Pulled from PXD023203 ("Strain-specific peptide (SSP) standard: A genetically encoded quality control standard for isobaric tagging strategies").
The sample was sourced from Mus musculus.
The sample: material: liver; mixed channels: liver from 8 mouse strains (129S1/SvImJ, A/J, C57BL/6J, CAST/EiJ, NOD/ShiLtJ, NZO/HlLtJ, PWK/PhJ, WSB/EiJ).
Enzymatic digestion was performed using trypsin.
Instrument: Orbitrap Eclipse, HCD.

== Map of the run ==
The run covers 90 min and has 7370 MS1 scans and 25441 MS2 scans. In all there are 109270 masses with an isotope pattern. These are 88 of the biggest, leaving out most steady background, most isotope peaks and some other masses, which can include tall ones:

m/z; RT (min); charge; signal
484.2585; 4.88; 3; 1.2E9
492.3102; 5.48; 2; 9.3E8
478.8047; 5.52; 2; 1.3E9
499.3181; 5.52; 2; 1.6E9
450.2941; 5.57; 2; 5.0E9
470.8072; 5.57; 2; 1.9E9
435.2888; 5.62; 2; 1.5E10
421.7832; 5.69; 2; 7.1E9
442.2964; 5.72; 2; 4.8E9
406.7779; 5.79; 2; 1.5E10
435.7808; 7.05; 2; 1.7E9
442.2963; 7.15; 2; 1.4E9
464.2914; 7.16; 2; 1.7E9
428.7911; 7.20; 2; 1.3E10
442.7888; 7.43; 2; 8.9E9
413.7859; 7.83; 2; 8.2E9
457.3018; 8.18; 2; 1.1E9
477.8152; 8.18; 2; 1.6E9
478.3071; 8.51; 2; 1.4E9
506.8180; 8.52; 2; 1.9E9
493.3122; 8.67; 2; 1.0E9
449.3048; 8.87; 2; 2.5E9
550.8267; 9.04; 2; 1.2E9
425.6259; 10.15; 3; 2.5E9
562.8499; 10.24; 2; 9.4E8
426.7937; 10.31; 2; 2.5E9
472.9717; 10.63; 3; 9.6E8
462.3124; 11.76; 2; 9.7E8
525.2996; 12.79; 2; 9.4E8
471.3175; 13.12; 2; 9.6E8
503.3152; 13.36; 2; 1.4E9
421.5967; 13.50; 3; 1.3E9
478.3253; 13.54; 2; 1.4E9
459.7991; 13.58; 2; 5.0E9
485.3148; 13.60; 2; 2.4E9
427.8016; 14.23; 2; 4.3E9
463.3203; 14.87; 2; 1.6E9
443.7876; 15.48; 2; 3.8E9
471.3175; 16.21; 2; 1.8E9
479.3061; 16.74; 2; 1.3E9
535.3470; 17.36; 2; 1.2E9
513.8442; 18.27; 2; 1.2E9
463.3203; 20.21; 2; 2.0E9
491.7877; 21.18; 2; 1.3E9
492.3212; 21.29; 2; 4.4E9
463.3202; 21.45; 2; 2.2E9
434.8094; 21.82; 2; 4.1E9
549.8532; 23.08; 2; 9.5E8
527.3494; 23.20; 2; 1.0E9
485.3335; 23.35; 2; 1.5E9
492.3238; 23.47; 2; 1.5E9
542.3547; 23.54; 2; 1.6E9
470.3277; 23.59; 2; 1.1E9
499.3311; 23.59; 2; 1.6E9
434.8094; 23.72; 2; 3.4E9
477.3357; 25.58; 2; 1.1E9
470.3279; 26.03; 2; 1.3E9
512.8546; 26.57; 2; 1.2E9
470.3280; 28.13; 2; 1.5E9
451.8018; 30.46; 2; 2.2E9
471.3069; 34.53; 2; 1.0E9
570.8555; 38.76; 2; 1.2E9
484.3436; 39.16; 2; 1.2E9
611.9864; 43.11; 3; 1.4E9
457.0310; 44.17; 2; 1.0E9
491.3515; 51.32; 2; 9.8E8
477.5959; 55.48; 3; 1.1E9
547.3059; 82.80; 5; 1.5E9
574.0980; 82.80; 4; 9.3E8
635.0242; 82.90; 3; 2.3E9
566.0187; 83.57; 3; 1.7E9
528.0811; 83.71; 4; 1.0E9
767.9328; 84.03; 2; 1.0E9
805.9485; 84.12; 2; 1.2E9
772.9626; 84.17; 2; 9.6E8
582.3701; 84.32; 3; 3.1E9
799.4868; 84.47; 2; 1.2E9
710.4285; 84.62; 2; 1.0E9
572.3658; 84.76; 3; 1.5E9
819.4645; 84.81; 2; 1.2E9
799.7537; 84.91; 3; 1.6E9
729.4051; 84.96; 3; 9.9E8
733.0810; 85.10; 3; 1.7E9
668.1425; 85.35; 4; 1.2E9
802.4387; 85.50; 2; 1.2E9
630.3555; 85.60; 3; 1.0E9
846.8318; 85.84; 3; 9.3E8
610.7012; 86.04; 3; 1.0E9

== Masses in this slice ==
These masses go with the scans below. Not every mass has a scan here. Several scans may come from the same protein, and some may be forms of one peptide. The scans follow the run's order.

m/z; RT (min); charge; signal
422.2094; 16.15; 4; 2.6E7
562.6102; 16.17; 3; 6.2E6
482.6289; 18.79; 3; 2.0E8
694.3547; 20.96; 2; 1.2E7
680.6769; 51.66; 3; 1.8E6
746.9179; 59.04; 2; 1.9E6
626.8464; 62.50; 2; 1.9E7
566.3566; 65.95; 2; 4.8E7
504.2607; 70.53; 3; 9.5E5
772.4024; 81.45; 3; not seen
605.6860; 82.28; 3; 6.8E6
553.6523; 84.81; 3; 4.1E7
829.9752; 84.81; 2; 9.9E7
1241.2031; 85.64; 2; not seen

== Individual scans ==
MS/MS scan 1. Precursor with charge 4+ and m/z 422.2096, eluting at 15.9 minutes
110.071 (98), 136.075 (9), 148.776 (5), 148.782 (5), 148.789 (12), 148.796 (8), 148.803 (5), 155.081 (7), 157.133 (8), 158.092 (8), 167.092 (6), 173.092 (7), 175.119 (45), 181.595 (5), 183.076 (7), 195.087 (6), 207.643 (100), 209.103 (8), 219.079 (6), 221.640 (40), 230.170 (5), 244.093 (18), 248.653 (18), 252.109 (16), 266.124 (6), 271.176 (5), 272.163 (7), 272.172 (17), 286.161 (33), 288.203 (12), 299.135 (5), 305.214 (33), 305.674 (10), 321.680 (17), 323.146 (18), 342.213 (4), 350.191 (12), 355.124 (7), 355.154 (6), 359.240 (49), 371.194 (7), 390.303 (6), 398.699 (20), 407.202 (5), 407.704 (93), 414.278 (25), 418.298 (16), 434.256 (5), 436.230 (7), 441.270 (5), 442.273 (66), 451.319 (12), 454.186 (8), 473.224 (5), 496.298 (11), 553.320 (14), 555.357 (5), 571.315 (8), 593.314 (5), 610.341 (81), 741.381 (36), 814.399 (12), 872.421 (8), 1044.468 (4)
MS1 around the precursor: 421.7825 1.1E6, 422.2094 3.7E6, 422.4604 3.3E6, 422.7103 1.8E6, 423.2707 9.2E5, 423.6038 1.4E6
Top hit: (tmtpro)-HEAGDMMGGHAIR
Reliability: confident
From: Cathepsin B (Ctsb, P10605)
Annotation:
- imm(H), 110.071
- y1-NH3, 158.092
- int(GH-CO), 167.092
- y1, 175.119
- int(GH), 195.087
- int(HA), 209.103
- b1 2+, 221.640
- int(AGD), 244.093
- y4 2+, 248.653
- int(GGH), 252.109
- int(GHA), 266.124
- y2-NH3, 271.176
- b2 2+, 286.161
- y2, 288.203
- whole tag, 305.214
- y6 2+, 305.674
- b3 2+, 321.680
- int(GGHA), 323.146
- y3-NH3, 342.213
- b4 2+, 350.191
- y3, 359.240
- y7 2+, 371.194
- b5-H2O 2+, 398.699
- b5 2+, 407.704
- a1, 414.278
- b1, 442.273
- b6 2+, 473.224
- y4, 496.298
- y5, 553.320
- b2, 571.315
- y6-NH3, 593.314
- y6, 610.341
- y7, 741.381
- b5, 814.399
- y8, 872.421
- y10, 1044.468

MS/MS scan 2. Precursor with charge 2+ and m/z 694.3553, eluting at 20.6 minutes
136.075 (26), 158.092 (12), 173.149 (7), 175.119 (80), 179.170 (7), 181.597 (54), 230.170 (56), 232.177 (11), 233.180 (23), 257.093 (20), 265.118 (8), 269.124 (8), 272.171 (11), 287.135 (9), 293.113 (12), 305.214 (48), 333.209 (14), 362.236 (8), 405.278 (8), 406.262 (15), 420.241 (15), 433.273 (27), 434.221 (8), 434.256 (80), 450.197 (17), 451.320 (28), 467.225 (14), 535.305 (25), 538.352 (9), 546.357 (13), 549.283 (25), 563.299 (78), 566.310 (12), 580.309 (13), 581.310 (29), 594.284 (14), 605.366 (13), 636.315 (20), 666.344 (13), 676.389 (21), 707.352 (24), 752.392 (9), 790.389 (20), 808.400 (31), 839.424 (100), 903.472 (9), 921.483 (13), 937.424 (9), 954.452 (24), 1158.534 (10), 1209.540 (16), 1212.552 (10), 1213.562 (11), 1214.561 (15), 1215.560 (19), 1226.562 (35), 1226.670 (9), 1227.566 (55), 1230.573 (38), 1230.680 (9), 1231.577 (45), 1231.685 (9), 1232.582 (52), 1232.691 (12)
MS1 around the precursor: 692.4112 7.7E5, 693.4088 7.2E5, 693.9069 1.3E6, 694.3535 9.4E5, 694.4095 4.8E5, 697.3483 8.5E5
Top hit: (tmtpro)-EDSATLYER
Reliability: confident
From: Dimethylglycine dehydrogenase, mitochondrial (Dmgdh, Q9DBT9)
Annotation:
- imm(Y), 136.075
- y1-NH3, 158.092
- y1, 175.119
- int(YE-CO), 265.118
- y2-NH3, 287.135
- int(YE), 293.113
- whole tag, 305.214
- a1, 406.262
- b1, 434.256
- y3-NH3, 450.197
- y3, 467.225
- b2, 549.283
- y4, 580.309
- b3, 636.315
- b4, 707.352
- y6, 752.392
- b5-H2O, 790.389
- b5, 808.400
- y7, 839.424
- b6-H2O, 903.472
- b6, 921.483
- y8-NH3, 937.424
- y8, 954.452

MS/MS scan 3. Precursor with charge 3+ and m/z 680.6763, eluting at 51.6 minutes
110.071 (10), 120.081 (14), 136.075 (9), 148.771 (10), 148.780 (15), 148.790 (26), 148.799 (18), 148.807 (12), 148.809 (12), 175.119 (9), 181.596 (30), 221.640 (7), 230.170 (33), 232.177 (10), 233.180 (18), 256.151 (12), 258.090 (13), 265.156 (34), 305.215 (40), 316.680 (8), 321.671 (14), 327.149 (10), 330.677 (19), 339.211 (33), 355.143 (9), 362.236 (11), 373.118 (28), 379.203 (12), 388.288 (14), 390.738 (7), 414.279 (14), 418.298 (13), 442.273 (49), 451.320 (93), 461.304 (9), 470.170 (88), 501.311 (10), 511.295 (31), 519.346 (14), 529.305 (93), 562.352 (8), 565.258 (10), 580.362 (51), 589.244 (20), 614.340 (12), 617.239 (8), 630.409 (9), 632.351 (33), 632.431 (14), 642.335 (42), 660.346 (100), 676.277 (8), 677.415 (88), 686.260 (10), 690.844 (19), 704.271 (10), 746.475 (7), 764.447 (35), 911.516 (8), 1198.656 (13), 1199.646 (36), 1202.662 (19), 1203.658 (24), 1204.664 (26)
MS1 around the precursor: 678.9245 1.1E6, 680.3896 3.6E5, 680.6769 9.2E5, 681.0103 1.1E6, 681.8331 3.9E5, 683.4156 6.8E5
Top hit: (tmtpro)-HSMPPC(cam)DFSPEK(tmtpro)
Reliability: confident
From: Alanine--glyoxylate aminotransferase 2, mitochondrial (Agxt2, Q3UEG6)
Annotation:
- imm(H), 110.071
- imm(F), 120.081
- b1 2+, 221.640
- b2-H2O 2+, 256.151
- int(PC(cam)), 258.090
- b2 2+, 265.156
- whole tag, 305.215
- b3-H2O 2+, 321.671
- b3 2+, 330.677
- y3 2+, 339.211
- int(PPC(cam)), 355.143
- int(PC(cam)D), 373.118
- b4 2+, 379.203
- a1, 414.279
- b1, 442.273
- y1, 451.320
- int(PPC(cam)D), 470.170
- a2, 501.311
- b2-H2O, 511.295
- b2, 529.305
- y2-H2O, 562.352
- b7 2+, 565.258
- y2, 580.362
- int(PPC(cam)DF), 617.239
- a3, 632.351
- b3, 660.346
- y3, 677.415
- y9 2+, 690.844
- int(PPC(cam)DFS), 704.271
- y4, 764.447
- y5, 911.516

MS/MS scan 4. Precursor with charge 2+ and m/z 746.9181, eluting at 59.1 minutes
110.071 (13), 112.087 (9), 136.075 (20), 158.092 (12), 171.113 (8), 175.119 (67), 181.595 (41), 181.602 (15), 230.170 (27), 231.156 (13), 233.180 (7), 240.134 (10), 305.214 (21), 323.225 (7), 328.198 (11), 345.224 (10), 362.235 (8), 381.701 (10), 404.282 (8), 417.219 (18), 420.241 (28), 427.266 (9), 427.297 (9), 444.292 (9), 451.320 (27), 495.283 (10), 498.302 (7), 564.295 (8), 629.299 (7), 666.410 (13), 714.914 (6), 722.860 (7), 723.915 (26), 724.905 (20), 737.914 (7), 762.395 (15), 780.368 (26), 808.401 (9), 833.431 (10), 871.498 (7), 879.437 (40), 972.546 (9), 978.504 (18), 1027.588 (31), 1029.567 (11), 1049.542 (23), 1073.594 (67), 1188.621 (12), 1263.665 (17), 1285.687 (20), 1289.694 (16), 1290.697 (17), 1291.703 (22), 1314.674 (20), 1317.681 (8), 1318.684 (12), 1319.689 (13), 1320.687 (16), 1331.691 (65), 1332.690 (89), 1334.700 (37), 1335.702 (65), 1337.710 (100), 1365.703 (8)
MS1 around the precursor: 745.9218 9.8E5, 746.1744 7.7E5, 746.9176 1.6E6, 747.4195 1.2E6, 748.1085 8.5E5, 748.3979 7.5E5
Top hit: (tmtpro)-DTTAS(fo)AVAVGLR
Reliability: leaning
Could also be: (tmtpro)-DTT(fo)ASAVAVGLR (doubtful)
The fragments leave the site open.
From: Trifunctional enzyme subunit alpha, mitochondrial (Hadha, Q8BMS1)
Annotation, assuming the first:
- imm(R-NH3), 112.087
- y1-NH3, 158.092
- y1, 175.119
- whole tag, 305.214
- y3-NH3, 328.198
- y3, 345.224
- b1, 420.241
- y4-NH3, 427.266
- y4, 444.292
- y5-NH3, 498.302
- prec-H2O 2+, 737.914
- b5, 808.401
- y9, 871.498
- b6, 879.437
- y10, 972.546
- b7, 978.504
- b8, 1049.542
- y11, 1073.594

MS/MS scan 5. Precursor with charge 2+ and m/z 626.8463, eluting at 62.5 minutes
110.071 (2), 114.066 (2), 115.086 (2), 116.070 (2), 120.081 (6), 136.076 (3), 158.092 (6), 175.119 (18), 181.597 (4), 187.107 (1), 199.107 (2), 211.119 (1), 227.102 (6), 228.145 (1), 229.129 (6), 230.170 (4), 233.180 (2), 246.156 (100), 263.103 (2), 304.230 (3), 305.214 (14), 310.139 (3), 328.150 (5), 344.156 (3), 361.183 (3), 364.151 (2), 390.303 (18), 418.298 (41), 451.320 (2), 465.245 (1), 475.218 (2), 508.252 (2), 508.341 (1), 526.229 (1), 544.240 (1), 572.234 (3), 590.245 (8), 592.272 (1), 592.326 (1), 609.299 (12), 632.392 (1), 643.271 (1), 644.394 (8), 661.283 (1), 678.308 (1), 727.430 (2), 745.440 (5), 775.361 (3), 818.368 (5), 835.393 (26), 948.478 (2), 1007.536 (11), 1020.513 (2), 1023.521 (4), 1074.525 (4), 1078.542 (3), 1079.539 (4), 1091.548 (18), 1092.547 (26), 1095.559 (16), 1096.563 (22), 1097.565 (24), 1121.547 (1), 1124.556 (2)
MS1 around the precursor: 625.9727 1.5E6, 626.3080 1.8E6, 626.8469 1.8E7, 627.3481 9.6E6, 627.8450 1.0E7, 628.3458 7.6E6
Top hit: (tmtpro)-LPETFDAR
Reliability: confident
From: Cathepsin B (Ctsb, P10605)
Annotation:
- imm(F), 120.081
- y1-NH3, 158.092
- y1, 175.119
- int(PE-CO), 199.107
- int(PE), 227.102
- y2-H2O, 228.145
- y2-NH3, 229.129
- y2, 246.156
- int(FD), 263.103
- whole tag, 305.214
- int(PET-H2O), 310.139
- int(PET), 328.150
- y3-NH3, 344.156
- y3, 361.183
- int(TFD), 364.151
- a1, 390.303
- b1, 418.298
- int(PETF), 475.218
- y4, 508.252
- int(PETFD), 590.245
- y5-NH3, 592.272
- y5, 609.299
- b3, 644.394
- int(PETFDA), 661.283
- b4-H2O, 727.430
- b4, 745.440
- y7-NH3, 818.368
- y7, 835.393
- b6, 1007.536

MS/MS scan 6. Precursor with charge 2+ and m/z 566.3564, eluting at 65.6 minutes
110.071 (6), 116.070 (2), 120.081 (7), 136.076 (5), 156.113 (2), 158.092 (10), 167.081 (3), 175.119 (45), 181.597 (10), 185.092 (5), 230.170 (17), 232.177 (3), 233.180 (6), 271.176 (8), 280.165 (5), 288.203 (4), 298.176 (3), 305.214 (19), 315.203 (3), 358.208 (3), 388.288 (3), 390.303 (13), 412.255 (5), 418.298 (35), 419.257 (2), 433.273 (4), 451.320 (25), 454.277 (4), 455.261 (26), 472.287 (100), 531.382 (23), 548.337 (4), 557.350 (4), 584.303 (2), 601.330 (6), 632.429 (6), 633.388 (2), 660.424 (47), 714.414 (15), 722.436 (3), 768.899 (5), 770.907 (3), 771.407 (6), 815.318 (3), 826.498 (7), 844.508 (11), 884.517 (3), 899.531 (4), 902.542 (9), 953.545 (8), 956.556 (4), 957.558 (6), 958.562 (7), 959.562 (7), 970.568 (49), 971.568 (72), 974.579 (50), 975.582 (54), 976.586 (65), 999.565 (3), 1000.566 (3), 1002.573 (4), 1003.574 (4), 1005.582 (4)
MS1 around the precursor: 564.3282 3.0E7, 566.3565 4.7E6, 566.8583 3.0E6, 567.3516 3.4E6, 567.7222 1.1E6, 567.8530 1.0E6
Top hit: (tmtpro)-LLEPLSR
Reliability: leaning
Annotation:
- y1-NH3, 158.092
- y1, 175.119
- int(PLS-H2O), 280.165
- int(PLS), 298.176
- whole tag, 305.214
- y3-NH3, 358.208
- a1, 390.303
- b1, 418.298
- y4-H2O, 454.277
- y4-NH3, 455.261
- y4, 472.287
- b2, 531.382
- prec-H2O 2+, 557.350
- y5-NH3, 584.303
- y5, 601.330
- a3, 632.429
- b3, 660.424
- y6, 714.414

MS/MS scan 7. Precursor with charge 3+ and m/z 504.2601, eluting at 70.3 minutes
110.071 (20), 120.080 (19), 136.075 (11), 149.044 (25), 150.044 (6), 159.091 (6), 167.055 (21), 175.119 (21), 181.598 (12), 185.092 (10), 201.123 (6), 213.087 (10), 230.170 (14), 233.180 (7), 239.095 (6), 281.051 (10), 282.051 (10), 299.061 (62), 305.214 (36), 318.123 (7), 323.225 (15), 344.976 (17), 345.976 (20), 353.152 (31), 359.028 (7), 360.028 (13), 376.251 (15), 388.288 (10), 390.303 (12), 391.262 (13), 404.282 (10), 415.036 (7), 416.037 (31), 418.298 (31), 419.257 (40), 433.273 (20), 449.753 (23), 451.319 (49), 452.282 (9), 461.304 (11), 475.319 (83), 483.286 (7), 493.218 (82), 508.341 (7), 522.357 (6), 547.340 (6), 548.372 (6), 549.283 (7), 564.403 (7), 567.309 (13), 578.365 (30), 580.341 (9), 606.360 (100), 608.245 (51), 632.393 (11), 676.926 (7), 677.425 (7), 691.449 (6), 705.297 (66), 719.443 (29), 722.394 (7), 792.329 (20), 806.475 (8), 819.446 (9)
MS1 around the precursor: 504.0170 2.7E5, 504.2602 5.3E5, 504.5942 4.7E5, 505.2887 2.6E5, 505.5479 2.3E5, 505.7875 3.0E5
Top hit: (tmtpro)-LGMLSPDGTC(cam)R
Reliability: confident
From: Fatty acid synthase (Fasn, P19096)
Annotation:
- y1, 175.119
- int(SP), 185.092
- int(LS), 201.123
- int(PD), 213.087
- whole tag, 305.214
- y2-NH3, 318.123
- y6 2+, 353.152
- a1, 390.303
- b1, 418.298
- b2, 475.319
- y4, 493.218
- a3, 578.365
- b3, 606.360
- y5, 608.245
- a4, 691.449
- y6, 705.297
- b4, 719.443
- y7, 792.329
- b5, 806.475

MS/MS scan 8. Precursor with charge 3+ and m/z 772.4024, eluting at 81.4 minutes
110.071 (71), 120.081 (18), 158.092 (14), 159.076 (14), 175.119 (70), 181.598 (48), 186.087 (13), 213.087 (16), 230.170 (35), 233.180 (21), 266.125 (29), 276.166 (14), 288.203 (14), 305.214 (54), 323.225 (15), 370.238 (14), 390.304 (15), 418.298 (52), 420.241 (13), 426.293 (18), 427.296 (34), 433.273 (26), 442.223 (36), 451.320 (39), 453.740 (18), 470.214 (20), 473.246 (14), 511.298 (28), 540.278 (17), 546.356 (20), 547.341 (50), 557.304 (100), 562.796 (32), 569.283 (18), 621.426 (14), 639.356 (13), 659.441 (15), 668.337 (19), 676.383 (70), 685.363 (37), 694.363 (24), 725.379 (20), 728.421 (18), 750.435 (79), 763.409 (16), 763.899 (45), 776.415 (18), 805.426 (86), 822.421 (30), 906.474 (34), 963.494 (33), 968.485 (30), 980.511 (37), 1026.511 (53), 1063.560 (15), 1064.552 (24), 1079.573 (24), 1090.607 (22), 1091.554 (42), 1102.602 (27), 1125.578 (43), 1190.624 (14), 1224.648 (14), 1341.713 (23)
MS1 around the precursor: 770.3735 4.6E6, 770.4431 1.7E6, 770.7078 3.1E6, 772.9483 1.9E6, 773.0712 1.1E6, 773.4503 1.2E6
Top hit: (tmtpro)-LEEETGQVVGFHQPGS(fo)IR
Reliability: fairly confident
From: Dimethylglycine dehydrogenase, mitochondrial (Dmgdh, Q9DBT9)
Annotation:
- imm(H), 110.071
- imm(F), 120.081
- y1-NH3, 158.092
- int(TG), 159.076
- y1, 175.119
- int(GQ), 186.087
- int(HQ), 266.125
- y2, 288.203
- whole tag, 305.214
- a1, 390.304
- b1, 418.298
- int(GFHQ), 470.214
- y5-NH3, 540.278
- b2, 547.341
- y5, 557.304
- y6-NH3, 668.337
- b3, 676.383
- y6, 685.363
- b4, 805.426
- y7, 822.421
- b5, 906.474
- b6, 963.494
- y9, 1026.511
- a7, 1063.560
- b7, 1091.554
- y10, 1125.578
- b8, 1190.624
- y11, 1224.648

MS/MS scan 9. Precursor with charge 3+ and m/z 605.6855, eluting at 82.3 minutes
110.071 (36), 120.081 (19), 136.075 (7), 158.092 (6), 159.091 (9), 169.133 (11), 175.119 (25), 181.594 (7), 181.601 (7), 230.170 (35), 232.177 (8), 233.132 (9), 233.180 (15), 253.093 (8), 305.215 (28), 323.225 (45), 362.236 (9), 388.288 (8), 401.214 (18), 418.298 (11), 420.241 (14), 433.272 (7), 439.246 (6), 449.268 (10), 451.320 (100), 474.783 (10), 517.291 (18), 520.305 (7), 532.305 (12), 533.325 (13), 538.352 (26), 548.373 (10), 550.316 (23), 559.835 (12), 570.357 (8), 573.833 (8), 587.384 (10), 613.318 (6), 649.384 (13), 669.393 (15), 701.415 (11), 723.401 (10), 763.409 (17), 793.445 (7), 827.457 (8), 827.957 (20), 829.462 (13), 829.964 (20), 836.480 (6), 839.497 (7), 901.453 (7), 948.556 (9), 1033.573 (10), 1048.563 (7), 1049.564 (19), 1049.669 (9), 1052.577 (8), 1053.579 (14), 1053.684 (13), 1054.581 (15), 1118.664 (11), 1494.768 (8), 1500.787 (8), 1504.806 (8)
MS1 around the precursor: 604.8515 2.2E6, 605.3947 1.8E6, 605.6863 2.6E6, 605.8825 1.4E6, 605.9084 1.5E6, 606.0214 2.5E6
Top hit: (tmtpro)-RDFGPVGIMSK(tmtpro)
Reliability: confident
From: Cytochrome P450 3A11 (Cyp3a11, Q64459)
Annotation:
- imm(F), 120.081
- whole tag, 305.215
- int(FGPV), 401.214
- b5 2+, 439.246
- y1, 451.320
- b7 2+, 517.291
- y2, 538.352
- b8 2+, 573.833
- y3, 669.393
- b4-NH3, 763.409
- y5, 839.497
- b7, 1033.573

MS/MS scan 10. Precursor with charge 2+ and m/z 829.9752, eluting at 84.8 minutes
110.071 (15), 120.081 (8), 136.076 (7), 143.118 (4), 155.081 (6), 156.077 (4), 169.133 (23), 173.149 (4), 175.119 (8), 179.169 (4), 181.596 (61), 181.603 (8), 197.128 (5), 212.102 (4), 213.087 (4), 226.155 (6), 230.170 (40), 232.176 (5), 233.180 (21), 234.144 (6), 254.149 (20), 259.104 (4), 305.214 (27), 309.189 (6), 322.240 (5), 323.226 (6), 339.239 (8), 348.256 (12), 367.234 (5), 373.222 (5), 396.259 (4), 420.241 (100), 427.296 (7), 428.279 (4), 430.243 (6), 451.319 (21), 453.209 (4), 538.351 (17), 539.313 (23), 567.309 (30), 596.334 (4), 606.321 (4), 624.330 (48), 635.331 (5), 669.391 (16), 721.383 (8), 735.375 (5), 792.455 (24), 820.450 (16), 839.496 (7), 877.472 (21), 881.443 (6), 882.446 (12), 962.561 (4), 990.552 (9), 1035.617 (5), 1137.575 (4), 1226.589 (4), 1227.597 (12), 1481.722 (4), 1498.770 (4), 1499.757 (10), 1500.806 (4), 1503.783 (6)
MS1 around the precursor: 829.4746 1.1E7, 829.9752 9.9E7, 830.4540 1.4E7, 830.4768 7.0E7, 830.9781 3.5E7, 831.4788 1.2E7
Relative to scan 9, the neutral mass is about 156.10 Da lighter. Shared peaks include scan 9's y1, y2, y3 and y5. Shifted by that mass: that scan's b7 to 877.472 (b6 here).
Top hit: (tmtpro)-DFGPVGIMSK(tmtpro)
Reliability: confident
From: Cytochrome P450 3A11 (Cyp3a11, Q64459)
Annotation:
- imm(F), 120.081
- int(GP), 155.081
- int(PV-CO), 169.133
- int(PV), 197.128
- int(GPV), 254.149
- whole tag, 305.214
- int(PVGI), 367.234
- b1, 420.241
- y1, 451.319
- y2, 538.351
- a2, 539.313
- b2, 567.309
- a3, 596.334
- b3-H2O, 606.321
- b3, 624.330
- y3, 669.391
- b4, 721.383
- a5, 792.455
- b5, 820.450
- y5, 839.496
- b6, 877.472
- a7, 962.561
- b7, 990.552
- y7, 1035.617

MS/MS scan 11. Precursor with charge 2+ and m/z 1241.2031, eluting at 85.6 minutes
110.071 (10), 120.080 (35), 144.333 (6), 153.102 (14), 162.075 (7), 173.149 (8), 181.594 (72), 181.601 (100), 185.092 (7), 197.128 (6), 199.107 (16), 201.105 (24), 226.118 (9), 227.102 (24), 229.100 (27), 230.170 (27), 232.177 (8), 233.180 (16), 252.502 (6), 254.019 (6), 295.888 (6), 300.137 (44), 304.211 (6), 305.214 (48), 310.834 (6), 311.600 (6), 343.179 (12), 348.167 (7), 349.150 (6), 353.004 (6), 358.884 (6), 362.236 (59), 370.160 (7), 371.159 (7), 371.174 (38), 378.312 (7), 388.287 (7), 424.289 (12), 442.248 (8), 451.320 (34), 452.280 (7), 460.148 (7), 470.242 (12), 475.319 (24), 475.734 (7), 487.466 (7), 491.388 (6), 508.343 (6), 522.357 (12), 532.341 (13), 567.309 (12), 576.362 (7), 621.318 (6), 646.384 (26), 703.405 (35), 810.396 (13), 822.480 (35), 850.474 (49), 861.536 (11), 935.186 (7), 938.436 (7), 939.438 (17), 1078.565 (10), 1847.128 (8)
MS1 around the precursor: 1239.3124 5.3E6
Top hit: (tmtpro)-GIGNGFPMAAVVTTPEIAK(tmtpro)
Reliability: confident
From: Alanine--glyoxylate aminotransferase 2, mitochondrial (Agxt2, Q3UEG6)
Annotation:
- imm(F), 120.080
- int(PMA), 300.137
- whole tag, 305.214
- b1, 362.236
- int(PMAA), 371.174
- y1, 451.320
- int(PMAAV), 470.242
- b2, 475.319
- y2, 522.357
- b3, 532.341
- b4, 646.384
- b5, 703.405
- a6, 822.480
- b6, 850.474
- y5, 861.536
- b8, 1078.565

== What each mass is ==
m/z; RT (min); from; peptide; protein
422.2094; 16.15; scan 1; (tmtpro)-HEAGDMMGGHAIR; Ctsb
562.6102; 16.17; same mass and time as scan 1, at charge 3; (tmtpro)-HEAGDMMGGHAIR; Ctsb
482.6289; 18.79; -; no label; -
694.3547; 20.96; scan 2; (tmtpro)-EDSATLYER; Dmgdh
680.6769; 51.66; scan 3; (tmtpro)-HSMPPC(cam)DFSPEK(tmtpro); Agxt2
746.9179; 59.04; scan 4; (tmtpro)-DTTAS(fo)AVAVGLR (site uncertain); Hadha
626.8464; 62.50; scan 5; (tmtpro)-LPETFDAR; Ctsb
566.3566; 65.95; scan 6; (tmtpro)-LLEPLSR (uncertain); -
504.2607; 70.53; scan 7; (tmtpro)-LGMLSPDGTC(cam)R; Fasn
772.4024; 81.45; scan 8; (tmtpro)-LEEETGQVVGFHQPGS(fo)IR; Dmgdh
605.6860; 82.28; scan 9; (tmtpro)-RDFGPVGIMSK(tmtpro); Cyp3a11
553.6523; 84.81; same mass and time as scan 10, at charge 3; (tmtpro)-DFGPVGIMSK(tmtpro); Cyp3a11
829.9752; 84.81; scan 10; (tmtpro)-DFGPVGIMSK(tmtpro); Cyp3a11
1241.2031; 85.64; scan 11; (tmtpro)-GIGNGFPMAAVVTTPEIAK(tmtpro); Agxt2

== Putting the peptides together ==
- Scans 1 and 5: 2 peptides of Cathepsin B (Ctsb, P10605). These scans cover residues 80-87 and 269-281 of its 339 residues.
- Scans 2 and 8: 2 peptides of Dimethylglycine dehydrogenase, mitochondrial (Dmgdh, Q9DBT9). These scans cover residues 112-129 and 682-690 of its 869 residues.
- Scans 3 and 11: 2 peptides of Alanine--glyoxylate aminotransferase 2, mitochondrial (Agxt2, Q3UEG6). These scans cover residues 45-56 and 350-368 of its 513 residues.
- Scans 9 and 10: 2 peptides of Cytochrome P450 3A11 (Cyp3a11, Q64459). These scans cover residues 106-116 of its 504 residues.